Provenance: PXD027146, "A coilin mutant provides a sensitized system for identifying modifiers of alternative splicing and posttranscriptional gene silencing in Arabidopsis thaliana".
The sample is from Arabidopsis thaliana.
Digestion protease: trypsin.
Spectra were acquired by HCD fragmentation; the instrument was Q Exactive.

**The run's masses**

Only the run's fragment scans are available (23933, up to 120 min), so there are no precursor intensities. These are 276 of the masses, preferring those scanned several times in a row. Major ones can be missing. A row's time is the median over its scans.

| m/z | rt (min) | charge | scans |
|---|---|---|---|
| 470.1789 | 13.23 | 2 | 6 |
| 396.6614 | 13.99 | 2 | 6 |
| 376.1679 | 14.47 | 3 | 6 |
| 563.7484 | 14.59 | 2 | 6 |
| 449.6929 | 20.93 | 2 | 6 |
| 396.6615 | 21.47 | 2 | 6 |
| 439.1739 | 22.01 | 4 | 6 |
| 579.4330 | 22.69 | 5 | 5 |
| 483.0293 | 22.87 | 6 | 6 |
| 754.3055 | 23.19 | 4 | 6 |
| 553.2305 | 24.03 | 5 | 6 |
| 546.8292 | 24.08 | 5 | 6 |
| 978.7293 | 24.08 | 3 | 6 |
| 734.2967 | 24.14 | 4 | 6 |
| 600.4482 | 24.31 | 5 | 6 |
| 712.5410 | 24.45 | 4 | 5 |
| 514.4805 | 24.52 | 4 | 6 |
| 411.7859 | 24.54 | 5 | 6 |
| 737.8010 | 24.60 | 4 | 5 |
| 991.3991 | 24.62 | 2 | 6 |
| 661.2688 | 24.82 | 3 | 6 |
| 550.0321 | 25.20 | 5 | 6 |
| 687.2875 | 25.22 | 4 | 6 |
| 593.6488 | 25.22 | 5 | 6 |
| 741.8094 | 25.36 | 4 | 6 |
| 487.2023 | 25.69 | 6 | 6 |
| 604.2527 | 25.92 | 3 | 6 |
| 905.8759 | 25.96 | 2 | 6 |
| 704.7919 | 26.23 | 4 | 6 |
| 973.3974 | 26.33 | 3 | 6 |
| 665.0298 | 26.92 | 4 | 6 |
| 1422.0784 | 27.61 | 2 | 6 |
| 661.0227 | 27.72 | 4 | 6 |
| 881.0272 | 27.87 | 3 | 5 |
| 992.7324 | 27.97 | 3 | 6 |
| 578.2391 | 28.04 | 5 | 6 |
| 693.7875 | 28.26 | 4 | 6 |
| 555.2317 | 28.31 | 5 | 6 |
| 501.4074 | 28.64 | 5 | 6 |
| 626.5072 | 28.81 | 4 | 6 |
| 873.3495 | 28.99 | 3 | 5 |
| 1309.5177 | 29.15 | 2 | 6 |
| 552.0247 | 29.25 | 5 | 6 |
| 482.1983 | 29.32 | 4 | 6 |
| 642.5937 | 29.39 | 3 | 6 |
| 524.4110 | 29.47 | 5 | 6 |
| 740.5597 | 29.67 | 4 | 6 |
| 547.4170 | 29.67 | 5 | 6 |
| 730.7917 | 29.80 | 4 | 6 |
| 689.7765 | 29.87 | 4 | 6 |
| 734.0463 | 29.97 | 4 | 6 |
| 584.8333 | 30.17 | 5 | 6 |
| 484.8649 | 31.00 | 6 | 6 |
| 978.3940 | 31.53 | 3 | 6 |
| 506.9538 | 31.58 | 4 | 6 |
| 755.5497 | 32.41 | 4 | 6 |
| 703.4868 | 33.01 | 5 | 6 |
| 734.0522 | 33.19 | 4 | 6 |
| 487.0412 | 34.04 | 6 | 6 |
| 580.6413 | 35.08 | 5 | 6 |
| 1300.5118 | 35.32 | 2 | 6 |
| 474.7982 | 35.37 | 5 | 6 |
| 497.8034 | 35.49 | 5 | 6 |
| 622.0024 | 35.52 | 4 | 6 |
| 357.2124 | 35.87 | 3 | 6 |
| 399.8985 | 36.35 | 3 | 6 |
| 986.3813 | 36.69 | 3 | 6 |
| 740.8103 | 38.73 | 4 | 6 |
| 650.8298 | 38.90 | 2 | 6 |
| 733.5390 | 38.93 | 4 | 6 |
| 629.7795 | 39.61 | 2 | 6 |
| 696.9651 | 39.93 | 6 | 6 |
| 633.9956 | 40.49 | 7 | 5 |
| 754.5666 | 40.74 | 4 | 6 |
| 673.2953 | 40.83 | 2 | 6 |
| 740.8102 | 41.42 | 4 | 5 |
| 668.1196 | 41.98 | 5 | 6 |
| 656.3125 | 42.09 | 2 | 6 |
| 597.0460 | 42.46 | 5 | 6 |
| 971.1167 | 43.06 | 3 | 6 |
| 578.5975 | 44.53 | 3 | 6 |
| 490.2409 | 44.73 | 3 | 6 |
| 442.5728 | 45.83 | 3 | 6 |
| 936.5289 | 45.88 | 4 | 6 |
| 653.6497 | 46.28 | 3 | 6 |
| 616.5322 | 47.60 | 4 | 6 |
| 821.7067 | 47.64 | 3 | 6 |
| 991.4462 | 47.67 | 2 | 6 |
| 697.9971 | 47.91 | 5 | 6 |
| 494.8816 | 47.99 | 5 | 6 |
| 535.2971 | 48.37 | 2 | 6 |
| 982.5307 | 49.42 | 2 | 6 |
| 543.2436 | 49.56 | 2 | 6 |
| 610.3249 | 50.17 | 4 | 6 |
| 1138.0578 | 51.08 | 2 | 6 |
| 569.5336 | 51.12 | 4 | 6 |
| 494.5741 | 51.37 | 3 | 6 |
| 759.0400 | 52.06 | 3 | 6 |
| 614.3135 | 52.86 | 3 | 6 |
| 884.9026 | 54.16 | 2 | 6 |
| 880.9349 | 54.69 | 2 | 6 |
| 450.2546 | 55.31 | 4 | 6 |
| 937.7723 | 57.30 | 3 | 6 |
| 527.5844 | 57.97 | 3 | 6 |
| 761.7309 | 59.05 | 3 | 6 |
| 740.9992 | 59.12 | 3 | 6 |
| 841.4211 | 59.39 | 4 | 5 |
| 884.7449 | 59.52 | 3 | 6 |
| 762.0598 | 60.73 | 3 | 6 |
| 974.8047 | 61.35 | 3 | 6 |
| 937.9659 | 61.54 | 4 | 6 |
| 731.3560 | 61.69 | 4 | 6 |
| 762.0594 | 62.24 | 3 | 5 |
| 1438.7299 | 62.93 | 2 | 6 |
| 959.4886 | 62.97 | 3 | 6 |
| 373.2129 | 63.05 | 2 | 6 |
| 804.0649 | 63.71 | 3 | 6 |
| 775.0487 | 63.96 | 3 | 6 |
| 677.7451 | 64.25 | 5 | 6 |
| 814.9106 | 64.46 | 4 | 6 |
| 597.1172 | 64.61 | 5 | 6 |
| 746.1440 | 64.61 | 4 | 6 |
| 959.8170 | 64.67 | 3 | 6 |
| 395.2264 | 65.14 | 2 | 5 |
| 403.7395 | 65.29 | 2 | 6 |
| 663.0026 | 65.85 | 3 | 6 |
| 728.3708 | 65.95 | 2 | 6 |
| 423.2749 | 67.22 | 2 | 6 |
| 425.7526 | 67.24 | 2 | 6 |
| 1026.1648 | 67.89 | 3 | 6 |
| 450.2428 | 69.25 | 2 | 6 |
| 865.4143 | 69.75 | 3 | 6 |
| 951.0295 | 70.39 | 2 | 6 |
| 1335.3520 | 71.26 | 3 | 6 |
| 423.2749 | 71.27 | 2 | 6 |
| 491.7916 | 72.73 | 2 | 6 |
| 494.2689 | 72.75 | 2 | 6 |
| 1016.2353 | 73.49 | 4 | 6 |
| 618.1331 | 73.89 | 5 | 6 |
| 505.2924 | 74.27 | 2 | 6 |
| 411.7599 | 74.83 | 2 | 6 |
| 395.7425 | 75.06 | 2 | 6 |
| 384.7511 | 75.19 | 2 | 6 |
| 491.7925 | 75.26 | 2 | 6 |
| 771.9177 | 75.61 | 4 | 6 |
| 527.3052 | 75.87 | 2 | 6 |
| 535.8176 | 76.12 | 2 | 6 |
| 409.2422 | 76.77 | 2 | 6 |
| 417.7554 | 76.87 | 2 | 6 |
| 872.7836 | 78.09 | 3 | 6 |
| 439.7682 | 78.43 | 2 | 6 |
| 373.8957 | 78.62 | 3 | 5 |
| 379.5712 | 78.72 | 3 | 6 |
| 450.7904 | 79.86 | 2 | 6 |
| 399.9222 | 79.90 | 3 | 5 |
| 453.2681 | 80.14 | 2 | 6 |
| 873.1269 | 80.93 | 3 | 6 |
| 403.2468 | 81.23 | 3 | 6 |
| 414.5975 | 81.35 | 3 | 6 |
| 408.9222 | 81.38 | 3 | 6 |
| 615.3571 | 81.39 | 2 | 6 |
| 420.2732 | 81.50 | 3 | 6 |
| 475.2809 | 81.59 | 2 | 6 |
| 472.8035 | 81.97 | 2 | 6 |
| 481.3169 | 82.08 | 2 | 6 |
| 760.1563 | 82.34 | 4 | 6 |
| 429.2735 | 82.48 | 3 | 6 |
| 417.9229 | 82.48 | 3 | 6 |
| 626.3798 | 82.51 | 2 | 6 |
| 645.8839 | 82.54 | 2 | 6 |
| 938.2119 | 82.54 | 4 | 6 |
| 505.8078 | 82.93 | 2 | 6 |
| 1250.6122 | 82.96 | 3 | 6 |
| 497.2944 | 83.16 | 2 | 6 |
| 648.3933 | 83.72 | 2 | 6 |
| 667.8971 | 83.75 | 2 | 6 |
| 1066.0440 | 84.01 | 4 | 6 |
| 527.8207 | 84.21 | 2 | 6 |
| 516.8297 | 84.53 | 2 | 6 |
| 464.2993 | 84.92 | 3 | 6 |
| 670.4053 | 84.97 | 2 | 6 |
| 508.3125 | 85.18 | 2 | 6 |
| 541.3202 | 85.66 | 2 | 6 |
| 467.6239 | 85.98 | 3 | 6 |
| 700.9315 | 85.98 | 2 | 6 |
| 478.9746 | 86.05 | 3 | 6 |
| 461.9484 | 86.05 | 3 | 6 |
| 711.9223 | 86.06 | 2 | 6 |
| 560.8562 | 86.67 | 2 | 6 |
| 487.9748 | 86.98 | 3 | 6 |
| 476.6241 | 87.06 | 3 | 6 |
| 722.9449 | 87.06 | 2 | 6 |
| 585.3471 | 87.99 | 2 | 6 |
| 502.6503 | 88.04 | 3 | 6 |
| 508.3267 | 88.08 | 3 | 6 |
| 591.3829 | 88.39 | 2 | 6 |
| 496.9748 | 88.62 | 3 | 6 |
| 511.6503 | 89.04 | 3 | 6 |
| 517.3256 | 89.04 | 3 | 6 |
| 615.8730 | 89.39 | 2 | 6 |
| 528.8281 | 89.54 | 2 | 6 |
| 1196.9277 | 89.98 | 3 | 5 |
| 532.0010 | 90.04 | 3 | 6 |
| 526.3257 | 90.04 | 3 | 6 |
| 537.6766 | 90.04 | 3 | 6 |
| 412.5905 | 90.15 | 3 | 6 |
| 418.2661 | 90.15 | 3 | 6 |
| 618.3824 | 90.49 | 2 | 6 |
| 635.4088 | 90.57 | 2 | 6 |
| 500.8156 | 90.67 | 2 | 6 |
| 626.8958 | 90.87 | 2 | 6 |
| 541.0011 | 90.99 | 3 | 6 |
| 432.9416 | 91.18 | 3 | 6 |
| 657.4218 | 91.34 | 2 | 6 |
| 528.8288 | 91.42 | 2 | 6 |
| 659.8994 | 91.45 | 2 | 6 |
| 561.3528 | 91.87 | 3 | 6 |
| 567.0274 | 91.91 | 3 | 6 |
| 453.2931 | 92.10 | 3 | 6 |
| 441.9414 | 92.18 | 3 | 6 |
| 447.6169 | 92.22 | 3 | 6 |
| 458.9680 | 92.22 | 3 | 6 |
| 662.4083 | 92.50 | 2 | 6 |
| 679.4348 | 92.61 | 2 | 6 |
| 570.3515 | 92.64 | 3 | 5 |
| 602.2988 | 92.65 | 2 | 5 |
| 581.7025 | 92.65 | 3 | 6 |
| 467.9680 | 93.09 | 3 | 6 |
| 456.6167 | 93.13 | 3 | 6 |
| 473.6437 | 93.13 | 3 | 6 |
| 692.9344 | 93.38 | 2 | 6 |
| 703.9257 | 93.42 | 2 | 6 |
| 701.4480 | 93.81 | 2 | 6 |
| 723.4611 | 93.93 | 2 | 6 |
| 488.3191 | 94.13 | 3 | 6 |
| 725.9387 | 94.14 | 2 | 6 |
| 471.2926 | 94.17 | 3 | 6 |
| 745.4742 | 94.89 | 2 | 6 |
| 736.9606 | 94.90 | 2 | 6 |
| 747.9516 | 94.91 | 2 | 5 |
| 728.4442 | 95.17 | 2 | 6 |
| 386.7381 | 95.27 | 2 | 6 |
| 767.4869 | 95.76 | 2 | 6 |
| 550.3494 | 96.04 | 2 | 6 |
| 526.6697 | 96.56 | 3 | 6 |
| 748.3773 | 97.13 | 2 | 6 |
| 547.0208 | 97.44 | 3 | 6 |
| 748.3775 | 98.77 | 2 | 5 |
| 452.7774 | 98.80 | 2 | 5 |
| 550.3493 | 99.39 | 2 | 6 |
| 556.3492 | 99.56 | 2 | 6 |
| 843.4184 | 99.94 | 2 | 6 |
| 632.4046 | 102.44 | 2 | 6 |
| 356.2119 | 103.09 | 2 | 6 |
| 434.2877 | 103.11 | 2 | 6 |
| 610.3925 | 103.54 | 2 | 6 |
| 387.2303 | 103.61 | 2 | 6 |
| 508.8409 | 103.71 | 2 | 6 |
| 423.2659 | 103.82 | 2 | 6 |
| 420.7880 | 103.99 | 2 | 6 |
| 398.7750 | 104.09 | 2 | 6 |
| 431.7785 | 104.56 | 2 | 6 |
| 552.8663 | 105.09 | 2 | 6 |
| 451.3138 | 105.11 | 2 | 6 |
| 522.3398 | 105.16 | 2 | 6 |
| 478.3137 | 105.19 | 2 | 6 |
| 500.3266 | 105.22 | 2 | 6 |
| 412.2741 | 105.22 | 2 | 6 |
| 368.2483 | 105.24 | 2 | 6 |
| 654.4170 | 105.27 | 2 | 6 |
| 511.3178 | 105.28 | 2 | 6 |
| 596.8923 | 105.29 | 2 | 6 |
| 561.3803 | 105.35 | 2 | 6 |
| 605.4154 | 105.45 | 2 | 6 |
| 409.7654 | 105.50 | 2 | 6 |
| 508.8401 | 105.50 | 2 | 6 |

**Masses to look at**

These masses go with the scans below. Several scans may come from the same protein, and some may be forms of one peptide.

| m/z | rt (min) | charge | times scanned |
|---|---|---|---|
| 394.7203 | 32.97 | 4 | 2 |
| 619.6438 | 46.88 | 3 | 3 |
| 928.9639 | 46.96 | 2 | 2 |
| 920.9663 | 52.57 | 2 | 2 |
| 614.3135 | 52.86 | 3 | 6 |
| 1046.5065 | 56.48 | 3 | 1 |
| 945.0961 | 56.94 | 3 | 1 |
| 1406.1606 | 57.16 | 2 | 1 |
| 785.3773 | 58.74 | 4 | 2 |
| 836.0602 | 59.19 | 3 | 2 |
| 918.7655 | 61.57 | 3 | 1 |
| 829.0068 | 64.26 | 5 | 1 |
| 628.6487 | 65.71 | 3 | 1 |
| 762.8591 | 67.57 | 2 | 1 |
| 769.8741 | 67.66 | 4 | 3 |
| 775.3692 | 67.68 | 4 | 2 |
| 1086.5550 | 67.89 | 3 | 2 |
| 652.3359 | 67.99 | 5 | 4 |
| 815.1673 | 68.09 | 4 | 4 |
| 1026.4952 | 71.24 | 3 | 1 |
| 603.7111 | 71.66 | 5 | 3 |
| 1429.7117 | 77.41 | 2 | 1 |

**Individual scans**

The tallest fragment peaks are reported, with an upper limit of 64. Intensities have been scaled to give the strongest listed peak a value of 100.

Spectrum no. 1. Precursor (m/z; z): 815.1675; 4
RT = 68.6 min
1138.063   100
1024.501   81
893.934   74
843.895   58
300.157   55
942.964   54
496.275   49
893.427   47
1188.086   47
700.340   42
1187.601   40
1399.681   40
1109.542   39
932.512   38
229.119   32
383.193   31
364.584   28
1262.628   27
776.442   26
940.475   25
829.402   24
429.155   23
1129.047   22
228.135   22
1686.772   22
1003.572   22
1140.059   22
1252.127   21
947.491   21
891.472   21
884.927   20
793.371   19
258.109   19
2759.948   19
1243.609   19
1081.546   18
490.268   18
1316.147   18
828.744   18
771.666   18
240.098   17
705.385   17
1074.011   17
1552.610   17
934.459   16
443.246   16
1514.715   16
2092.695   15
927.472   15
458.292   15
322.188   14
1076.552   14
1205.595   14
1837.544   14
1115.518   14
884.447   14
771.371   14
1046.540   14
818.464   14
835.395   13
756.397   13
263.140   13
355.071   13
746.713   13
Rank 1: TILDAIEQVGGIYVVTADHGNAEDMVKRDK
Estimated probability: 0.99
Source protein: Probable 2,3-bisphosphoglycerate-independent phosphoglycerate mutase 2 (PGM2, Q9M9K1)
Peak assignments: 228.14 QV internal | 229.12 LD internal | 240.10 EQ-H2O internal | 258.11 EQ internal | 263.14 YV internal | 300.16 LDA internal | 443.25 b4 | 496.28 b5-H2O | 700.34 y12²⁺ | 776.44 y6 | 793.37 y14²⁺ | 835.40 y15-NH3²⁺ | 843.90 y15²⁺ | 884.93 y16-NH3²⁺ | 891.47 y7 | 893.43 y16²⁺ | 893.93 y16²⁺ isotope | 934.46 y17-NH3²⁺ | 942.96 y17²⁺ | 947.49 b27³⁺ | 1024.50 y18²⁺ | 1109.54 y20²⁺ | 1129.05 y21-H2O²⁺ | 1138.06 y21²⁺ | 1187.60 y22²⁺ | 1205.60 y10 | 1262.63 y11 | 1316.15 y24²⁺ | 1399.68 y12 | 1514.72 y13 | 1686.77 y15

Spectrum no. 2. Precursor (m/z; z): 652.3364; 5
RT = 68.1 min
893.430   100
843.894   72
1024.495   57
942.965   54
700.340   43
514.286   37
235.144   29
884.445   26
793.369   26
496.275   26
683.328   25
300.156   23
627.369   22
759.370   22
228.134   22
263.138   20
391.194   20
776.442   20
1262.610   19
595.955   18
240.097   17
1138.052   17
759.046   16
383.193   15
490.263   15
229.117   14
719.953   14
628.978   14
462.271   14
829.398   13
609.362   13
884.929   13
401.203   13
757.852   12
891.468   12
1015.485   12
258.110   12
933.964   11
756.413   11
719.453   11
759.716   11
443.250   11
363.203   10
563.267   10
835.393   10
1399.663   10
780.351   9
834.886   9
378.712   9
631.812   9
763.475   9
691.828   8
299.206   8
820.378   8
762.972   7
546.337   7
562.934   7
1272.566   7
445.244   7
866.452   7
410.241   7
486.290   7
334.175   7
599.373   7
The same neutral mass as scan 1, in a different charge state and at about the same time. Recurring here: scan 1's y12, y12²⁺, y14²⁺, y15²⁺, y16²⁺, y17²⁺, y18²⁺ and y21²⁺.
Rank 1: TILDAIEQVGGIYVVTADHGNAEDMVKRDK
Estimated probability: 0.99
Source protein: Probable 2,3-bisphosphoglycerate-independent phosphoglycerate mutase 2 (PGM2, Q9M9K1)
Peak assignments: 228.13 QV internal | 229.12 LD internal | 235.14 YV-CO internal | 240.10 EQ-H2O internal | 258.11 EQ internal | 263.14 YV internal | 300.16 LDA internal | 334.18 GIY internal | 391.19 GGIY internal | 443.25 b4 | 486.29 a5 | 496.28 b5-H2O | 514.29 b5 | 546.34 y4 | 562.93 y15³⁺ | 563.27 y15³⁺ isotope | 595.96 y16³⁺ | 599.37 a6 | 609.36 b6-H2O | 627.37 b6 | 628.98 y17³⁺ | 631.81 y11²⁺ | 683.33 y18³⁺ | 691.83 y12-NH3²⁺ | 700.34 y12²⁺ | 756.41 b7 | 757.85 y13²⁺ | 759.05 y21³⁺ | 776.44 y6 | 793.37 y14²⁺ | 834.89 y15-H2O²⁺ | 835.39 y15-H2O²⁺ isotope | 843.89 y15²⁺ | 866.45 b8-H2O | 891.47 y7 | 893.43 y16²⁺ | 933.96 y17-H2O²⁺ | 942.97 y17²⁺ | 1015.49 y18-H2O²⁺ | 1024.50 y18²⁺ | 1138.05 y21²⁺ | 1262.61 y11 | 1399.66 y12

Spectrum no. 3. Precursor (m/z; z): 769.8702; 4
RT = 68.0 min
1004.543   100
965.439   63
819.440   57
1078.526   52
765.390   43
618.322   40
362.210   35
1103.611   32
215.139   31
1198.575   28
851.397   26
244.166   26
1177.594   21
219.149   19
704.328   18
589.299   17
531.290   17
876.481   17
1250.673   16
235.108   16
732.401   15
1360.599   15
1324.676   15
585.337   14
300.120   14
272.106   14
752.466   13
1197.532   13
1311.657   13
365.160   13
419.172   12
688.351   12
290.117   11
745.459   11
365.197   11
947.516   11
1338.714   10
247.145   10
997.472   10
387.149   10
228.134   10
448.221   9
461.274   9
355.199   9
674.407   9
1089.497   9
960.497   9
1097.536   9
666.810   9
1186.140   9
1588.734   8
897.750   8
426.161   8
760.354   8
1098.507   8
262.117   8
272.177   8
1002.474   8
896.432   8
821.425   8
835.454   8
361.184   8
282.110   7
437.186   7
Rank 1: SGYFNEKLEEYVEIPSDSGISFNVQPK
Estimated probability: 0.90
Source protein: Probable 2,3-bisphosphoglycerate-independent phosphoglycerate mutase 2 (PGM2, Q9M9K1) (or a close relative)
Peak assignments: 244.17 y2 | 282.11 PSD-H2O internal | 290.12 b3-H2O | 300.12 PSD internal | 355.20 y3-NH3 | 387.15 PSDS internal | 437.19 b4-H2O | 448.22 SFNV internal | 585.34 y5 | 688.35 y13²⁺ | 732.40 y6 | 819.44 y7 | 851.40 b14²⁺ | 1197.53 b10 | 1311.66 y23²⁺ | 1360.60 b11 | 1588.73 b13

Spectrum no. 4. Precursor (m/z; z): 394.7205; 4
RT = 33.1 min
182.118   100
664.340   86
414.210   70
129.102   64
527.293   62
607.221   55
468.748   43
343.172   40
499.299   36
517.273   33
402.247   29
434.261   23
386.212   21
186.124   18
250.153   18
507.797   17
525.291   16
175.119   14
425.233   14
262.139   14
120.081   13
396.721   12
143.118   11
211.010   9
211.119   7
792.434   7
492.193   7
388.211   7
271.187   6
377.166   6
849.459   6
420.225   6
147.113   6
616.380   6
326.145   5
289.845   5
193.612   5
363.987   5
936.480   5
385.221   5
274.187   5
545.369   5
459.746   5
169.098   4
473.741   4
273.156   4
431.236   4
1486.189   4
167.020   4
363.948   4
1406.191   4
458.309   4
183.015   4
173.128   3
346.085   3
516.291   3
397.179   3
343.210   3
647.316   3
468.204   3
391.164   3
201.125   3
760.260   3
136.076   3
Rank 1: ARDAILSGKFDQVR
Estimated probability: 0.99
Source protein: Probable 2,3-bisphosphoglycerate-independent phosphoglycerate mutase 2 (PGM2, Q9M9K1) (or a close relative)
Peak assignments: 120.08 imm. F | 173.13 LS-CO internal | 175.12 y1 | 186.12 GK internal | 201.13 LS internal | 211.12 b2-NH3 | 273.16 SGK internal | 274.19 y2 | 326.15 b3-NH3 | 343.17 b3 | 385.22 y3-NH3 | 386.21 a4 | 388.21 y6-NH3²⁺ | 391.16 FDQ internal | 396.72 y6²⁺ | 397.18 b4-NH3 | 402.25 y3 | 414.21 b4 | 420.23 SGKF internal | 425.23 y7²⁺ | 459.75 y8-H2O²⁺ | 468.75 y8²⁺ | 499.30 a5 | 517.27 y4 | 525.29 y9²⁺ | 527.29 b5 | 647.32 y5-NH3 | 664.34 y5 | 792.43 y6 | 849.46 y7

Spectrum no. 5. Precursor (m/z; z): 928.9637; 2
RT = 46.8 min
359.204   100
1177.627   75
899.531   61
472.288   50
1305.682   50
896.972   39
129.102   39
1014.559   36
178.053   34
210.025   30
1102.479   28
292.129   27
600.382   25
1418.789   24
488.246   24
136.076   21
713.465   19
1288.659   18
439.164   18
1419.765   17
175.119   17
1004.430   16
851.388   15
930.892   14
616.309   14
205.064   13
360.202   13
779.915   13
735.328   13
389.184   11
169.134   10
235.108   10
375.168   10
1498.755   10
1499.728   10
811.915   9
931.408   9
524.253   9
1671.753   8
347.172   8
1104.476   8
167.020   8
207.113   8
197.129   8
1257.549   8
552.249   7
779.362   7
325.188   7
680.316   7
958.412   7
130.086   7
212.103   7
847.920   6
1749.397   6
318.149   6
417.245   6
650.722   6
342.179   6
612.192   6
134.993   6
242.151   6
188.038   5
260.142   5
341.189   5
Rank 1: YAGM(+15.99)LQYDGELKLPSR
Estimated probability: 0.99
Source protein: Probable 2,3-bisphosphoglycerate-independent phosphoglycerate mutase 2 (PGM2, Q9M9K1) (or a close relative)
Peak assignments: 136.08 imm. Y | 175.12 y1 | 205.06 GM(+15.99) internal | 207.11 a2 | 235.11 b2 | 242.15 LQ internal | 292.13 b3 | 318.15 GM(+15.99)L internal | 342.18 y3-NH3 | 359.20 y3 | 375.17 b4-CH4SO | 389.18 M(+15.99)LQ internal | 439.16 b4 | 472.29 y4 | 524.25 a5 | 552.25 b5 | 600.38 y5 | 616.31 b6-CH4SO | 713.47 y6 | 779.92 y14-CH4SO²⁺ | 811.92 y14²⁺ | 896.97 p-CH4SO²⁺ | 899.53 y8 | 1014.56 y9 | 1177.63 y10 | 1257.55 b11 | 1288.66 y11-NH3 | 1305.68 y11

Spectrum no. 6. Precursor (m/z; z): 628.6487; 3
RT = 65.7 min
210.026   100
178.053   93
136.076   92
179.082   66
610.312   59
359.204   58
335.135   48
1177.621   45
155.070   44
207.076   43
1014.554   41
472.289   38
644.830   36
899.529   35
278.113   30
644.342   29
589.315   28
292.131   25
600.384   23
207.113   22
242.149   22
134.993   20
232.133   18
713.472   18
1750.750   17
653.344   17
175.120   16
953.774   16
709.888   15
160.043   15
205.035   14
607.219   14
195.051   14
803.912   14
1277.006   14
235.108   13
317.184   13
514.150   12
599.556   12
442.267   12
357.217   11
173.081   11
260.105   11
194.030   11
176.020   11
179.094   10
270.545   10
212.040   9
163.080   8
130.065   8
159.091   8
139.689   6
Against scan 5, the neutral mass is about 27.01 Da heavier. Recurring here: scan 5's y1, y3, y4, y5, y6, y8, y9 and y10.
Rank 1: (+43.01)-YAGMLQYDGELKLPSR
Estimated probability: 0.85
Source protein: Probable 2,3-bisphosphoglycerate-independent phosphoglycerate mutase 2 (PGM2, Q9M9K1) (or a close relative)
Peak assignments: 136.08 imm. Y | 175.12 y1 | 179.08 a1 | 207.08 b1 | 242.15 LQ internal | 260.11 b2-H2O | 278.11 b2 | 292.13 QY internal | 335.14 b3 | 359.20 y3 | 472.29 y4 | 589.32 y10²⁺ | 600.38 y5 | 644.34 y11-H2O²⁺ | 644.83 y11-NH3²⁺ | 653.34 y11²⁺ | 709.89 y12²⁺ | 713.47 y6 | 803.91 y14²⁺ | 899.53 y8 | 1014.55 y9 | 1177.62 y10

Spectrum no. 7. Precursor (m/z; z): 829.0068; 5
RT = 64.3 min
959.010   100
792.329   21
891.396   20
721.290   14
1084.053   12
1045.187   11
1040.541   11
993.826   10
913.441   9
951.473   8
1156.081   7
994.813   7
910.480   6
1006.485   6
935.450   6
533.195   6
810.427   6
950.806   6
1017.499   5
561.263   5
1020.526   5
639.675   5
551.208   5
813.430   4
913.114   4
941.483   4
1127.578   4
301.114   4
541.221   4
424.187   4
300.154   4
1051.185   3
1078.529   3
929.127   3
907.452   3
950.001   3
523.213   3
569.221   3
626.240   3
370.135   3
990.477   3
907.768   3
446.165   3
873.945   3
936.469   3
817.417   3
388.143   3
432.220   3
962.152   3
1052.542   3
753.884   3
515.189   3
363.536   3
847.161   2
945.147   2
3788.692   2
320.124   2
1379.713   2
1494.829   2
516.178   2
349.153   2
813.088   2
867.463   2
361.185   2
Rank 1: DAILSGKFDQVRVNLPNGDMVGHTGDIEATVVAC(+57.02)EAADR
Estimated probability: 0.90
Source protein: Probable 2,3-bisphosphoglycerate-independent phosphoglycerate mutase 2 (PGM2, Q9M9K1)
Peak assignments: 300.15 b3 | 361.19 y3 | 432.22 y4 | 515.19 PNGDM internal | 561.26 y5 | 721.29 y6 | 792.33 y7 | 891.40 y8 | 913.11 b26³⁺ | 913.44 b26³⁺ isotope | 950.81 b27³⁺ | 990.48 y9 | 993.83 b28³⁺ | 1017.50 b29³⁺ | 1020.53 b19²⁺ | 1051.19 b30³⁺

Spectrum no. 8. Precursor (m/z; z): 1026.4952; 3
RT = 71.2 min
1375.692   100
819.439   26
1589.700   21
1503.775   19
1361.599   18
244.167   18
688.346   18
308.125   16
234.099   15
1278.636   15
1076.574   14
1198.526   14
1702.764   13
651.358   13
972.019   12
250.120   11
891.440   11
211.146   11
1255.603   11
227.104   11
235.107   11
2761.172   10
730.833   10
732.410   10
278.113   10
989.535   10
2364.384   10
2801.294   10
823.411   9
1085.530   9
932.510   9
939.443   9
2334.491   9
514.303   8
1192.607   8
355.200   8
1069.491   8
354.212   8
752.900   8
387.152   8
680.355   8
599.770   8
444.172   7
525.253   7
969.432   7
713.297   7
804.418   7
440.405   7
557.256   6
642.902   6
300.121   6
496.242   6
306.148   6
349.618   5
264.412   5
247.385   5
Against scan 3, the neutral mass is about 1.01 Da heavier. Recurring here: scan 3's y2, y6, y7 and y13²⁺. Moved by the same mass: scan 3's b10 to 1198.53, b11 to 1361.60.
Rank 1: SGYFN(+0.98)EKLEEYVEIPSDSGISFNVQPK
Estimated probability: 0.90
Source protein: Probable 2,3-bisphosphoglycerate-independent phosphoglycerate mutase 2 (PGM2, Q9M9K1) (or a close relative)
Peak assignments: 211.15 IP internal | 235.11 SF internal | 244.17 y2 | 300.12 PSD internal | 308.13 b3 | 354.21 y3-H2O | 355.20 y3-NH3 | 387.15 PSDS internal | 444.17 PSDSG internal | 557.26 PSDSGI internal | 599.77 b10²⁺ | 688.35 y13²⁺ | 730.83 b12²⁺ | 732.41 y6 | 819.44 y7 | 932.51 y8 | 989.54 y9 | 1069.49 b9 | 1076.57 y10 | 1198.53 b10 | 1278.64 y12 | 1361.60 b11 | 1375.69 y13 | 1589.70 b13 | 1702.76 b14

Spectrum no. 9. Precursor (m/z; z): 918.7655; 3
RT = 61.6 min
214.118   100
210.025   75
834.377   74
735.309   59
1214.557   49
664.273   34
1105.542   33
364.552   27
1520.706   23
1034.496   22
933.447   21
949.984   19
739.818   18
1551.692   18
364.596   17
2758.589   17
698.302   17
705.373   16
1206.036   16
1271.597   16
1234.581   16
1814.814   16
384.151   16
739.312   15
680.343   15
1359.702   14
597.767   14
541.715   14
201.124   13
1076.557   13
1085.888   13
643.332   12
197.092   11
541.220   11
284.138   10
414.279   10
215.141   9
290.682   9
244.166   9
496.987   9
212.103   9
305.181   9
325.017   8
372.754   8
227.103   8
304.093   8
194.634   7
Rank 1: VNLPNGDMVGHTGDIEATVVACEAADR
Estimated probability: 0.90
Source protein: Probable 2,3-bisphosphoglycerate-independent phosphoglycerate mutase 2 (PGM2, Q9M9K1)
Peak assignments: 197.09 b2-NH3 | 201.12 TV internal | 212.10 PN internal | 214.12 b2 | 384.15 PNGD internal | 664.27 y6 | 735.31 y7 | 834.38 y8 | 933.45 y9 | 1034.50 y10 | 1105.54 y11 | 1206.04 y24-NH3²⁺ | 1214.56 y24²⁺ | 1234.58 y12 | 1520.71 b15 | 1814.81 y18

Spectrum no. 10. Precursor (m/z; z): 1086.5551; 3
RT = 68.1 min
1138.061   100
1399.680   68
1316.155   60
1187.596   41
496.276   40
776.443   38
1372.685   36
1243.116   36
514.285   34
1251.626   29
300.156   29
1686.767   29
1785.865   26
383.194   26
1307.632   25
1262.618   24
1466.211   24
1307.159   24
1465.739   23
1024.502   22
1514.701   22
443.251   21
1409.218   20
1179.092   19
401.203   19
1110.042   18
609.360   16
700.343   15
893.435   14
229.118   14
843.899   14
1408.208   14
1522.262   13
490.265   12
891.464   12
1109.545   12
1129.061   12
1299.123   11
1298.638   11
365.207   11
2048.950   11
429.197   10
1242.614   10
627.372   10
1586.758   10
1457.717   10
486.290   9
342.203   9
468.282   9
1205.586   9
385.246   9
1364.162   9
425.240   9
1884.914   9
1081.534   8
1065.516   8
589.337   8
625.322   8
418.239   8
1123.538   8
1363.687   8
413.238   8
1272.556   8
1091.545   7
Same neutral mass as scan 2, in a different charge state and at about the same time. Shared peaks include scan 2's y7, y11, y12, y12²⁺, y15²⁺, y16²⁺, y18²⁺ and y21²⁺.
Rank 1: TILDAIEQVGGIYVVTADHGNAEDMVKRDK
Estimated probability: 0.99
Source protein: Probable 2,3-bisphosphoglycerate-independent phosphoglycerate mutase 2 (PGM2, Q9M9K1)
Peak assignments: 229.12 LD internal | 300.16 LDA internal | 342.20 ILD internal | 413.24 ILDA internal | 418.24 y3 | 425.24 b4-H2O | 429.20 DAIE internal | 443.25 b4 | 486.29 a5 | 496.28 b5-H2O | 514.29 b5 | 609.36 b6-H2O | 627.37 b6 | 700.34 y12²⁺ | 776.44 y6 | 843.90 y15²⁺ | 891.46 y7 | 893.44 y16²⁺ | 1024.50 y18²⁺ | 1091.55 y9 | 1109.55 y20²⁺ | 1110.04 y20²⁺ isotope | 1129.06 y21-H2O²⁺ | 1138.06 y21²⁺ | 1179.09 y22-NH3²⁺ | 1187.60 y22²⁺ | 1205.59 y10 | 1242.61 y23-H2O²⁺ | 1243.12 y23-NH3²⁺ | 1251.63 y23²⁺ | 1262.62 y11 | 1298.64 b25-NH3²⁺ | 1307.16 y24-H2O²⁺ | 1307.63 y24-NH3²⁺ | 1316.16 y24²⁺ | 1363.69 y25-H2O²⁺ | 1364.16 y25-NH3²⁺ | 1372.69 y25²⁺ | 1399.68 y12 | 1408.21 y26²⁺ | 1465.74 y27²⁺ | 1514.70 y13 | 1522.26 y28²⁺ | 1686.77 y15 | 1785.87 y16 | 1884.91 y17

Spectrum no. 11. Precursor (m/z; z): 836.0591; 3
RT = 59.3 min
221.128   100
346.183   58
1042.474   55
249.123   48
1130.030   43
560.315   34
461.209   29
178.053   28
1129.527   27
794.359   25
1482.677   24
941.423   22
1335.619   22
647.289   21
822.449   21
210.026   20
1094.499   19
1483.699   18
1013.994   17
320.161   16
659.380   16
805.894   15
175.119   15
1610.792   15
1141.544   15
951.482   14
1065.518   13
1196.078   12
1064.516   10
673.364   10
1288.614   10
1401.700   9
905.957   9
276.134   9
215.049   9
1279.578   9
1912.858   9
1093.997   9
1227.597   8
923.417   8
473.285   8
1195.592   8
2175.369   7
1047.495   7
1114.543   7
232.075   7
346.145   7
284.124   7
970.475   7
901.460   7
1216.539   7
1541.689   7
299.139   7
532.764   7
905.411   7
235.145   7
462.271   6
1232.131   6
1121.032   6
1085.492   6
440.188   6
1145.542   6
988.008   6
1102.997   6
Rank 1: TFAC(+57.02)SETVKFGHVTFFWN(+0.98)GNR
Estimated probability: 0.99
Source protein: Probable 2,3-bisphosphoglycerate-independent phosphoglycerate mutase 2 (PGM2, Q9M9K1) (or a close relative)
Peak assignments: 175.12 y1 | 221.13 a2 | 232.08 AC(+57.02) internal | 249.12 b2 | 320.16 b3 | 346.18 y3 | 461.21 y4 | 647.29 y5 | 794.36 y6 | 805.89 y13²⁺ | 905.96 y15²⁺ | 941.42 y7 | 970.48 y16²⁺ | 1013.99 y17²⁺ | 1042.47 y8 | 1085.49 y18-NH3²⁺ | 1094.00 y18²⁺ | 1094.50 y18²⁺ isotope | 1129.53 y19²⁺ | 1130.03 y19²⁺ isotope | 1141.54 y9 | 1335.62 y11 | 1482.68 y12 | 1610.79 y13

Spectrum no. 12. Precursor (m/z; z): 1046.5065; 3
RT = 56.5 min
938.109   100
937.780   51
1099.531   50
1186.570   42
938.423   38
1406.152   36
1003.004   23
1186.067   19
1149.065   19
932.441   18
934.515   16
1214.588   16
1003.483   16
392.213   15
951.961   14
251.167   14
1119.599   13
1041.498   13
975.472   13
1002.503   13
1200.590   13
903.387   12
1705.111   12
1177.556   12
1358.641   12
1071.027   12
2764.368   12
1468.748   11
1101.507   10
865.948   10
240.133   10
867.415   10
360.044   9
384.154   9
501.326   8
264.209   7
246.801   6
Rank 1: VNLPNGDMVGHTGDIEATVVAC(+57.02)EAADRAVR
Estimated probability: 0.90
Source protein: Probable 2,3-bisphosphoglycerate-independent phosphoglycerate mutase 2 (PGM2, Q9M9K1)
Peak assignments: 251.17 y4²⁺ | 384.15 PNGD internal | 501.33 y4 | 865.95 y16²⁺ | 937.78 y27³⁺ | 938.11 y27³⁺ isotope | 951.96 y18²⁺ | 975.47 y28³⁺ | 1002.50 y19²⁺ | 1003.00 y19²⁺ isotope | 1071.03 y20²⁺ | 1099.53 y21²⁺ | 1101.51 y10-NH3 | 1149.07 y22²⁺ | 1200.59 y11-NH3 | 1214.59 y23²⁺ | 1406.15 y27²⁺

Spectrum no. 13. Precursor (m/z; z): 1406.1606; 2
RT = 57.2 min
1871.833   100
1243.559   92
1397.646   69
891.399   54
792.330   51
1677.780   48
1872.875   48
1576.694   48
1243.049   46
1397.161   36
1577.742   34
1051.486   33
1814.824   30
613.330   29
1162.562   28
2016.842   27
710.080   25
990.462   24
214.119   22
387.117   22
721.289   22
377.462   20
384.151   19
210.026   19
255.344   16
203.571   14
Relative to scan 9, this peptide measures about 57.03 Da heavier. Recurring here: scan 9's b2. Moved by the same mass: that scan's y6 to 721.29, y7 to 792.33, y8 to 891.40, y9 to 990.46, y11 to 1162.56.
Rank 1: VNLPNGDMVGHTGDIEATVVAC(+57.02)EAADR
Estimated probability: 0.90
Source protein: Probable 2,3-bisphosphoglycerate-independent phosphoglycerate mutase 2 (PGM2, Q9M9K1)
Peak assignments: 214.12 b2 | 384.15 PNGD internal | 721.29 y6 | 792.33 y7 | 891.40 y8 | 990.46 y9 | 1051.49 y20²⁺ | 1162.56 y11 | 1243.05 y24²⁺ | 1243.56 y24²⁺ isotope | 1397.16 p-H2O²⁺ | 1397.65 p-NH3²⁺ | 1677.78 y16 | 1814.82 y17 | 1871.83 y18

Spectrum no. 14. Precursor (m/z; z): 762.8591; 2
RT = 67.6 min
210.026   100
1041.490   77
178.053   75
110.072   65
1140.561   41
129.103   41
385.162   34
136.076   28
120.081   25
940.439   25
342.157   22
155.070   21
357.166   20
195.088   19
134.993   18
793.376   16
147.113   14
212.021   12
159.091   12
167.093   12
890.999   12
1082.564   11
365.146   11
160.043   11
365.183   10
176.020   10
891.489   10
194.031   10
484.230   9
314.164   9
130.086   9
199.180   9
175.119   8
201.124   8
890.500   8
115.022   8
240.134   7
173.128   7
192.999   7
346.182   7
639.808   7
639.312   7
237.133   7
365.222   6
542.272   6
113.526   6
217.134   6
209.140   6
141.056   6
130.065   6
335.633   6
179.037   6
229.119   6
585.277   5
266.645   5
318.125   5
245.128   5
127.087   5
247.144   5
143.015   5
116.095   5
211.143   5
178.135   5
Rank 1: (+43.01)-FGHVTFFWNGNR
Estimated probability: 0.75
Source protein: Probable 2,3-bisphosphoglycerate-independent phosphoglycerate mutase 2 (PGM2, Q9M9K1) (or a close relative), if the peptide is right
Peak assignments: 110.07 imm. H | 120.08 imm. F | 159.09 imm. W | 175.12 y1 | 346.18 y3 | 357.17 a3 | 385.16 b3 | 484.23 b4 | 585.28 b5 | 639.31 y10²⁺ | 639.81 y10²⁺ isotope | 793.38 y6 | 940.44 y7 | 1041.49 y8 | 1140.56 y9

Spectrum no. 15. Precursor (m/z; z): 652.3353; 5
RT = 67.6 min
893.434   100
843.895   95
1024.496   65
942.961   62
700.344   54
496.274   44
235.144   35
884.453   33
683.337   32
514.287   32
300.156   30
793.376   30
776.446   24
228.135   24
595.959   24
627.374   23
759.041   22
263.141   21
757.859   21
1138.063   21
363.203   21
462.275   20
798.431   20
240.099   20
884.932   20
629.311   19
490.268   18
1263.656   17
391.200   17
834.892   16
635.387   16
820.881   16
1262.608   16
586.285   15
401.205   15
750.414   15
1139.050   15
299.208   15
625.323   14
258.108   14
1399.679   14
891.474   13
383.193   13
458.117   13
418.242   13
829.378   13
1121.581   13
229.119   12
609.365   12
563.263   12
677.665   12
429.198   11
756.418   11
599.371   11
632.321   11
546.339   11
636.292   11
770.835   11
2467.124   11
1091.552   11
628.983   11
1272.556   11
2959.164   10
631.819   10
The same neutral mass as scan 1, in a different charge state. Recurring here: scan 1's y12, y12²⁺, y14²⁺, y15²⁺, y16²⁺, y17²⁺, y18²⁺ and y21²⁺.
Rank 1: TILDAIEQVGGIYVVTADHGNAEDMVKRDK
Estimated probability: 0.99
Source protein: Probable 2,3-bisphosphoglycerate-independent phosphoglycerate mutase 2 (PGM2, Q9M9K1)
Peak assignments: 228.14 QV internal | 229.12 LD internal | 235.14 YV-CO internal | 240.10 EQ-H2O internal | 258.11 EQ internal | 263.14 YV internal | 300.16 LDA internal | 391.20 GGIY internal | 418.24 y3 | 429.20 DAIE internal | 496.27 b5-H2O | 514.29 b5 | 546.34 y4 | 595.96 y16³⁺ | 609.37 b6-H2O | 627.37 b6 | 628.98 y17³⁺ | 631.82 y11²⁺ | 632.32 y11²⁺ isotope | 683.34 y18³⁺ | 700.34 y12²⁺ | 756.42 b7 | 757.86 y13²⁺ | 759.04 y21³⁺ | 776.45 y6 | 793.38 y14²⁺ | 834.89 y15-H2O²⁺ | 843.90 y15²⁺ | 884.93 y16-NH3²⁺ | 891.47 y7 | 893.43 y16²⁺ | 942.96 y17²⁺ | 1024.50 y18²⁺ | 1091.55 y9 | 1138.06 y21²⁺ | 1262.61 y11 | 1399.68 y12

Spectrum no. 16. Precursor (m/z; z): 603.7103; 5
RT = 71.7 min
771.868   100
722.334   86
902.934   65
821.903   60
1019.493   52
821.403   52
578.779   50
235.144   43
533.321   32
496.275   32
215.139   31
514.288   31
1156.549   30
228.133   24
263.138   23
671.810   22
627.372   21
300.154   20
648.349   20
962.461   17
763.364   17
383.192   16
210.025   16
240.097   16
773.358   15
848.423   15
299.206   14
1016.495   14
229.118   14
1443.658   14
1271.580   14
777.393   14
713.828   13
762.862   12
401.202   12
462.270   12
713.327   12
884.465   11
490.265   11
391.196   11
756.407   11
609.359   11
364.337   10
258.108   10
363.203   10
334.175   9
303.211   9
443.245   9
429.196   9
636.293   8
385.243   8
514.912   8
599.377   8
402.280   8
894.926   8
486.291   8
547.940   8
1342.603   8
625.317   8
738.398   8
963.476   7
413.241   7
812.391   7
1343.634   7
Against scan 15, the neutral mass is about 243.12 Da lighter. Shared peaks include scan 15's b5, b6 and b7. Shifted by that mass: scan 15's y4 to 303.21 (y2 here), y6 to 533.32 (y4 here), y7 to 648.35 (y5 here), y9 to 848.42 (y7 here), y11 to 1019.49 (y9 here).
Rank 1: TILDAIEQVGGIYVVTADHGNAEDMVKR
Estimated probability: 0.99
Source protein: Probable 2,3-bisphosphoglycerate-independent phosphoglycerate mutase 2 (PGM2, Q9M9K1)
Peak assignments: 215.14 b2 | 228.13 QV internal | 229.12 LD internal | 235.14 YV-CO internal | 240.10 EQ-H2O internal | 258.11 EQ internal | 263.14 YV internal | 300.15 LDA internal | 303.21 y2 | 334.18 GIY internal | 391.20 GGIY internal | 402.28 y3 | 413.24 ILDA internal | 429.20 DAIE internal | 443.25 b4 | 486.29 a5 | 496.28 b5-H2O | 514.29 b5 | 514.91 y14³⁺ | 533.32 y4 | 547.94 y15³⁺ | 578.78 y10²⁺ | 599.38 a6 | 609.36 b6-H2O | 627.37 b6 | 636.29 y11²⁺ | 648.35 y5 | 671.81 y12²⁺ | 713.33 y13-H2O²⁺ | 713.83 y13-NH3²⁺ | 722.33 y13²⁺ | 738.40 b7-H2O | 756.41 b7 | 762.86 y14-H2O²⁺ | 763.36 y14-NH3²⁺ | 771.87 y14²⁺ | 777.39 y6 | 812.39 y15-H2O²⁺ | 821.40 y15²⁺ | 821.90 y15²⁺ isotope | 848.42 y7 | 884.47 b8 | 902.93 y16²⁺ | 962.46 y8 | 1016.50 y19²⁺ | 1019.49 y9 | 1156.55 y10 | 1271.58 y11 | 1342.60 y12 | 1443.66 y13

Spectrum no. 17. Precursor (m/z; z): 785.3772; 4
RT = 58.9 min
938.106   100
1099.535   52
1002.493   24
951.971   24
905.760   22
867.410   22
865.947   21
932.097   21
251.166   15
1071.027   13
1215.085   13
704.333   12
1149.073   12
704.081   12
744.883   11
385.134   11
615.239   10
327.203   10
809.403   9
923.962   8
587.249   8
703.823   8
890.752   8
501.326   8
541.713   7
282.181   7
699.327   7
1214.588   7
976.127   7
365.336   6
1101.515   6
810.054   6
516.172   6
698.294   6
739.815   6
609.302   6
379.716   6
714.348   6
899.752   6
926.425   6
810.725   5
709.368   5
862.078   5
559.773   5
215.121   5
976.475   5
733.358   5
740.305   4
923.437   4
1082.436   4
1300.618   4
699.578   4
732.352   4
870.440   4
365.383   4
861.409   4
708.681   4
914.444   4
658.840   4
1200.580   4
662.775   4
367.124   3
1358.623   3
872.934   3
Against scan 12, this peptide measures about 0.98 Da heavier. The peaks in common include that scan's y4²⁺, y16²⁺, y18²⁺, y19²⁺, y20²⁺, y21²⁺, y22²⁺ and y23²⁺. Moved by the same mass, divided by the ion's charge: that scan's y27³⁺ to 938.11.
Rank 1: VNLPN(+0.98)GDMVGHTGDIEATVVAC(+57.02)EAADRAVR
Estimated probability: 0.90
Source protein: Probable 2,3-bisphosphoglycerate-independent phosphoglycerate mutase 2 (PGM2, Q9M9K1)
Peak assignments: 251.17 y4²⁺ | 327.20 b3 | 379.72 y7²⁺ | 385.13 PN(+0.98)GD internal | 501.33 y4 | 516.17 PN(+0.98)GDM internal | 559.77 y10²⁺ | 609.30 y11²⁺ | 658.84 y12²⁺ | 709.37 y13²⁺ | 714.35 y20³⁺ | 733.36 y21³⁺ | 744.88 y14²⁺ | 809.40 y15²⁺ | 810.05 y23³⁺ | 865.95 y16²⁺ | 867.41 y25³⁺ | 870.44 y8-NH3 | 905.76 y26³⁺ | 923.44 b9-H2O | 932.10 b27³⁺ | 938.11 y27³⁺ | 951.97 y18²⁺ | 1002.49 y19²⁺ | 1071.03 y20²⁺ | 1099.54 y21²⁺ | 1101.52 y10-NH3 | 1149.07 y22²⁺ | 1200.58 y11-NH3 | 1214.59 y23²⁺ | 1215.09 y23²⁺ isotope | 1300.62 y25²⁺

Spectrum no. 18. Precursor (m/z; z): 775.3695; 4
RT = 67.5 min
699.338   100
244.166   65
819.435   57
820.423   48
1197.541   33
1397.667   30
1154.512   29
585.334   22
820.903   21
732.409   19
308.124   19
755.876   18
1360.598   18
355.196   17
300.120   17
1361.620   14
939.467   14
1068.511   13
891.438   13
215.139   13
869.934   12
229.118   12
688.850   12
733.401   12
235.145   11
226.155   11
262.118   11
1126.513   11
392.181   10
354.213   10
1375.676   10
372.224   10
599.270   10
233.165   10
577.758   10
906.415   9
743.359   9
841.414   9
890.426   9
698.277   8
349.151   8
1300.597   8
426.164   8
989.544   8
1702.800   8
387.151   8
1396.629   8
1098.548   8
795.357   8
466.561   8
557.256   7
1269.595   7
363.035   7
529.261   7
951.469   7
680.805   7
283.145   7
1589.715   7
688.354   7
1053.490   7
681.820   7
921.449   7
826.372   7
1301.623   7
Compared with scan 3, the neutral mass is about 22.00 Da heavier. Shared peaks include scan 3's b10, b11, y2, y5, y6 and y7. Moved by the same mass, divided by the ion's charge: that scan's y13²⁺ to 699.34.
Rank 1: SGYFNEKLEEYVEIPSDSGISFNVQPK + a sodium ion in place of a proton (+21.982 Da) (site open)
Estimated probability: 0.90
Source protein: Probable 2,3-bisphosphoglycerate-independent phosphoglycerate mutase 2 (PGM2, Q9M9K1) (or a close relative)
Peak assignments: 226.16 y2-H2O | 229.12 VE internal | 244.17 y2 | 262.12 FN internal | 308.12 b3 | 349.15 SFN internal | 354.21 y3-H2O | 355.20 y3-NH3 | 372.22 y3 | 392.18 EYV internal | 585.33 y5 | 599.27 b10²⁺ | 680.81 b11²⁺ | 698.28 b6 | 699.34 y13²⁺ | 732.41 y6 | 755.88 y14²⁺ | 819.44 y7 | 826.37 b7 | 869.93 y16²⁺ | 921.45 b8-H2O | 939.47 b8 | 951.47 y17²⁺ | 989.54 y9 | 1068.51 b9 | 1197.54 b10 | 1360.60 b11 | 1397.67 y13

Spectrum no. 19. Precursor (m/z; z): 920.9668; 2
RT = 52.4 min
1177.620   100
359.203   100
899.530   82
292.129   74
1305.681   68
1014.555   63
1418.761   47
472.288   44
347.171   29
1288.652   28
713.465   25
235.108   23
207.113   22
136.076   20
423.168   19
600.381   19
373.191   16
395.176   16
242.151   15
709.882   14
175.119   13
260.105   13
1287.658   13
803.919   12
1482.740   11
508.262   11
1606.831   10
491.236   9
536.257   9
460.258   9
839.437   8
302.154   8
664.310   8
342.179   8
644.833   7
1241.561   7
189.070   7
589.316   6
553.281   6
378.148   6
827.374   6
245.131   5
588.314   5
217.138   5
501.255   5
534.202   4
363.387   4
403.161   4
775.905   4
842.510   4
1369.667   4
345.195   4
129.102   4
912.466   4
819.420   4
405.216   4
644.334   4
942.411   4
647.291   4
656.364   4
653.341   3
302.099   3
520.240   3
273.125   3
Compared with scan 5, the neutral mass is about 15.99 Da lighter. Recurring here: that scan's y3, y4, y5, y6, y8, y9, y10 and y11. Shifted by that mass, divided by the ion's charge: that scan's b4 to 423.17, b5 to 536.26, b11 to 1241.56, y14²⁺ to 803.92.
Rank 1: YAGMLQYDGELKLPSR
Estimated probability: 0.99
Source protein: Probable 2,3-bisphosphoglycerate-independent phosphoglycerate mutase 2 (PGM2, Q9M9K1) (or a close relative)
Peak assignments: 136.08 imm. Y | 175.12 y1 | 189.07 GM internal | 207.11 a2 | 217.14 ML-CO internal | 235.11 b2 | 242.15 LQ internal | 245.13 ML internal | 260.11 AGM internal | 292.13 b3 | 302.10 DGE internal | 302.15 GML internal | 342.18 y3-NH3 | 359.20 y3 | 373.19 MLQ internal | 395.18 a4 | 405.22 LQY internal | 423.17 b4 | 472.29 y4 | 508.26 a5 | 520.24 LQYD internal | 536.26 b5 | 589.32 y10²⁺ | 600.38 y5 | 644.33 y11-H2O²⁺ | 644.83 y11-NH3²⁺ | 647.29 b6-NH3 | 653.34 y11²⁺ | 664.31 b6 | 709.88 y12²⁺ | 713.47 y6 | 803.92 y14²⁺ | 827.37 b7 | 839.44 y15²⁺ | 842.51 y7 | 899.53 y8 | 942.41 b8 | 1014.56 y9 | 1177.62 y10 | 1241.56 b11 | 1287.66 y11-H2O | 1288.65 y11-NH3 | 1305.68 y11 | 1418.76 y12 | 1482.74 b13 | 1606.83 y14

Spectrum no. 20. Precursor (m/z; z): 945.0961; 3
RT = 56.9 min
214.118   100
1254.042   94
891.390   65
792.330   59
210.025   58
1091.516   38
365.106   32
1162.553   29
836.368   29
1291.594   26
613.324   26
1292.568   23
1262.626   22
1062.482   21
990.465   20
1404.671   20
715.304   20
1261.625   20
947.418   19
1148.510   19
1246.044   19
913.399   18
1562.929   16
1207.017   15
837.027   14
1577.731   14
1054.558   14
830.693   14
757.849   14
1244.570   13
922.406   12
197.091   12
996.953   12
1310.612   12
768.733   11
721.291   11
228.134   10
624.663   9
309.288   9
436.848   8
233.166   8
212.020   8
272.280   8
Relative to scan 13, this peptide measures about 21.96 Da heavier. Shared peaks include scan 13's b2, y6, y7, y8, y9 and y11. Moved by the same mass, divided by the ion's charge: scan 13's y20²⁺ to 1062.48, y24²⁺ to 1254.04.
Rank 1: VNLPNGDMVGHTGDIEATVVAC(+57.02)EAADR and a sodium ion in place of a proton (+21.982 Da), position not fixed by the fragments
Estimated probability: 0.90
Source protein: Probable 2,3-bisphosphoglycerate-independent phosphoglycerate mutase 2 (PGM2, Q9M9K1)
Peak assignments: 197.09 b2-NH3 | 214.12 b2 | 228.13 NL internal | 715.30 b14²⁺ | 721.29 y6 | 792.33 y7 | 836.37 b16²⁺ | 891.39 y8 | 913.40 b18-H2O²⁺ | 922.41 b18²⁺ | 947.42 y18²⁺ | 990.47 y9 | 996.95 y19²⁺ | 1062.48 y20²⁺ | 1091.52 y10 | 1148.51 y22²⁺ | 1162.55 y11 | 1254.04 y24²⁺ | 1291.59 y12 | 1310.61 y25²⁺ | 1404.67 y13

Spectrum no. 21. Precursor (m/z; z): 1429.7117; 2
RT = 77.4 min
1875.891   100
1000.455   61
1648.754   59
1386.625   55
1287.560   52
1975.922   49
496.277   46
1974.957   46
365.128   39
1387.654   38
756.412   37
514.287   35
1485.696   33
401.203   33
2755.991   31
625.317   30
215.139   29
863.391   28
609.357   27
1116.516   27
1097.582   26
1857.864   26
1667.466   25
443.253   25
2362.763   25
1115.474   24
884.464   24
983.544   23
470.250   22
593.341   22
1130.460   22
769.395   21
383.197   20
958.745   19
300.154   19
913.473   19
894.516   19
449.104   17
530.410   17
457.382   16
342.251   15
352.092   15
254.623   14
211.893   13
Relative to scan 16, this peptide measures about 156.11 Da lighter. Shared peaks include that scan's b2, b4, b5, b7 and b8. Shifted by that mass: that scan's y9 to 863.39 (y8 here), y10 to 1000.46 (y9 here), y11 to 1115.47 (y10 here), y13 to 1287.56 (y12 here).
Rank 1: TILDAIEQVGGIYVVTADHGNAEDMVK
Estimated probability: 0.99
Source protein: Probable 2,3-bisphosphoglycerate-independent phosphoglycerate mutase 2 (PGM2, Q9M9K1)
Peak assignments: 215.14 b2 | 300.15 LDA internal | 443.25 b4 | 496.28 b5-H2O | 514.29 b5 | 609.36 b6-H2O | 756.41 b7 | 863.39 y8 | 884.46 b8 | 983.54 b9 | 1000.46 y9 | 1097.58 b11 | 1115.47 y10 | 1116.52 y21²⁺ | 1287.56 y12 | 1386.63 y13 | 1485.70 y14 | 1648.75 y15 | 1857.86 y18-H2O | 1875.89 y18 | 1974.96 y19

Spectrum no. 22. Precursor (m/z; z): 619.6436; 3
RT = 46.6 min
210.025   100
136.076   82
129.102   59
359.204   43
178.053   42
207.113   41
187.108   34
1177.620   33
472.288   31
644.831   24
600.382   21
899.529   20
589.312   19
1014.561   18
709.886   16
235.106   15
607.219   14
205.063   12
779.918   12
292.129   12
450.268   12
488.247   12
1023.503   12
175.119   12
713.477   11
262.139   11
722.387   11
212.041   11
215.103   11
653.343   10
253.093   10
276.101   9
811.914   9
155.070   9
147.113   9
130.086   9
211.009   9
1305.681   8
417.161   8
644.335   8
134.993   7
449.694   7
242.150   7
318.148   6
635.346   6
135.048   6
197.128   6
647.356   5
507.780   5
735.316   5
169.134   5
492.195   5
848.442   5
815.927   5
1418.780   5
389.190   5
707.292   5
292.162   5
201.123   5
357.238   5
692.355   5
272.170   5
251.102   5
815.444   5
The same neutral mass as scan 5, at another charge and at about the same time. The peaks in common include that scan's y3, y4, y5, y8, y9, y10, y11 and y14²⁺.
Rank 1: YAGM(+15.99)LQYDGELKLPSR
Estimated probability: 0.99
Source protein: Probable 2,3-bisphosphoglycerate-independent phosphoglycerate mutase 2 (PGM2, Q9M9K1) (or a close relative)
Peak assignments: 136.08 imm. Y | 175.12 y1 | 205.06 GM(+15.99) internal | 207.11 a2 | 235.11 b2 | 242.15 LQ internal | 276.10 AGM(+15.99) internal | 292.13 b3 | 318.15 GM(+15.99)L internal | 357.24 y6²⁺ | 359.20 y3 | 450.27 y8²⁺ | 472.29 y4 | 488.25 b5-CH4SO | 507.78 y9²⁺ | 589.31 y10²⁺ | 600.38 y5 | 644.34 y11-H2O²⁺ | 644.83 y11-NH3²⁺ | 653.34 y11²⁺ | 709.89 y12²⁺ | 779.92 y14-CH4SO²⁺ | 811.91 y14²⁺ | 899.53 y8 | 1014.56 y9 | 1177.62 y10 | 1305.68 y11

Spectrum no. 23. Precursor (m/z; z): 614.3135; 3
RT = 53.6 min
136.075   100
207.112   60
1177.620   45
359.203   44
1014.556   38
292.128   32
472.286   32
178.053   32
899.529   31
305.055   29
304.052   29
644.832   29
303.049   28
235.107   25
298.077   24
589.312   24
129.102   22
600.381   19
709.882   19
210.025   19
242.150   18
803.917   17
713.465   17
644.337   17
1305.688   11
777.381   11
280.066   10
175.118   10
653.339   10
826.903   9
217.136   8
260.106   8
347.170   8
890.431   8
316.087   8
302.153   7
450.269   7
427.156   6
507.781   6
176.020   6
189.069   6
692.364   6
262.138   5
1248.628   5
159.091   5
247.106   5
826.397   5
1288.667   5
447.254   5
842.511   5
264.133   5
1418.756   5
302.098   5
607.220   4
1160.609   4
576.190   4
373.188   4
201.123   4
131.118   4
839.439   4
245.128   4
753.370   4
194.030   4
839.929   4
The same neutral mass as scan 19, at another charge. The peaks in common include that scan's y10, y10²⁺, y11, y11²⁺, y12, y12²⁺, y14²⁺ and y15²⁺.
Rank 1: YAGMLQYDGELKLPSR
Estimated probability: 0.99
Source protein: Probable 2,3-bisphosphoglycerate-independent phosphoglycerate mutase 2 (PGM2, Q9M9K1) (or a close relative)
Peak assignments: 136.08 imm. Y | 175.12 y1 | 189.07 GM internal | 207.11 a2 | 235.11 b2 | 242.15 LQ internal | 260.11 AGM internal | 264.13 a3 | 292.13 b3 | 302.10 DGE internal | 302.15 GML internal | 359.20 y3 | 373.19 MLQ internal | 450.27 y8²⁺ | 472.29 y4 | 507.78 y9²⁺ | 589.31 y10²⁺ | 600.38 y5 | 644.34 y11-H2O²⁺ | 644.83 y11-NH3²⁺ | 653.34 y11²⁺ | 709.88 y12²⁺ | 713.47 y6 | 803.92 y14²⁺ | 839.44 y15²⁺ | 842.51 y7 | 899.53 y8 | 1014.56 y9 | 1177.62 y10 | 1305.69 y11 | 1418.76 y12

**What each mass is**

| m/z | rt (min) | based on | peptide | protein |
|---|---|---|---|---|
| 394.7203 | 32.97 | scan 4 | ARDAILSGKFDQVR | PGM2 (or a close relative) |
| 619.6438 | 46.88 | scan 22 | YAGM(+15.99)LQYDGELKLPSR | PGM2 (or a close relative) |
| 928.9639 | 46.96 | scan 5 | YAGM(+15.99)LQYDGELKLPSR | PGM2 (or a close relative) |
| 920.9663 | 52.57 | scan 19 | YAGMLQYDGELKLPSR | PGM2 (or a close relative) |
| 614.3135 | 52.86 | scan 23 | YAGMLQYDGELKLPSR | PGM2 (or a close relative) |
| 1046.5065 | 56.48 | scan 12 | VNLPNGDMVGHTGDIEATVVAC(+57.02)EAADRAVR | PGM2 |
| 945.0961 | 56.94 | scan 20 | VNLPNGDMVGHTGDIEATVVAC(+57.02)EAADR with a sodium ion in place of a proton (+21.982 Da) (unlocalised) | PGM2 |
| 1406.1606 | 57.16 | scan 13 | VNLPNGDMVGHTGDIEATVVAC(+57.02)EAADR | PGM2 |
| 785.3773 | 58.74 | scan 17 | VNLPN(+0.98)GDMVGHTGDIEATVVAC(+57.02)EAADRAVR | PGM2 |
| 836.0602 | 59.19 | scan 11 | TFAC(+57.02)SETVKFGHVTFFWN(+0.98)GNR | PGM2 (or a close relative) |
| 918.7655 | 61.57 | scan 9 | VNLPNGDMVGHTGDIEATVVACEAADR | PGM2 |
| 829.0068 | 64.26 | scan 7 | DAILSGKFDQVRVNLPNGDMVGHTGDIEATVVAC(+57.02)EAADR | PGM2 |
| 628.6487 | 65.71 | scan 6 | (+43.01)-YAGMLQYDGELKLPSR | PGM2 (or a close relative) |
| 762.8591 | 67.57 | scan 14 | (+43.01)-FGHVTFFWNGNR (uncertain) | PGM2 (or a close relative), if the peptide is right |
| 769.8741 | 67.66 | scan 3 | SGYFNEKLEEYVEIPSDSGISFNVQPK | PGM2 (or a close relative) |
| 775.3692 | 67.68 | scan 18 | SGYFNEKLEEYVEIPSDSGISFNVQPK with a sodium ion in place of a proton (+21.982 Da); the site is not settled | PGM2 (or a close relative) |
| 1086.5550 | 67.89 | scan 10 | TILDAIEQVGGIYVVTADHGNAEDMVKRDK | PGM2 |
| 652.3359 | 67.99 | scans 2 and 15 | TILDAIEQVGGIYVVTADHGNAEDMVKRDK | PGM2 |
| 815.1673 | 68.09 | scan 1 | TILDAIEQVGGIYVVTADHGNAEDMVKRDK | PGM2 |
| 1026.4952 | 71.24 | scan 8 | SGYFN(+0.98)EKLEEYVEIPSDSGISFNVQPK | PGM2 (or a close relative) |
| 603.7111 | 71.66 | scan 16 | TILDAIEQVGGIYVVTADHGNAEDMVKR | PGM2 |
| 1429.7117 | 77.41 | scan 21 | TILDAIEQVGGIYVVTADHGNAEDMVK | PGM2 |

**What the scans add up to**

- Scans 1, 2, 3, 4, 5, 6, 7, 8, 9, 10, 11, 12, 13, 15, 16, 17, 18, 19, 20, 21, 22 and 23: 10 peptides of Probable 2,3-bisphosphoglycerate-independent phosphoglycerate mutase 2 (PGM2, Q9M9K1). These scans cover residues 316-331, 354-401 and 411-484 of its 560 residues. 4 of the peptides could also come from a close relative. Scan 14 may belong here too.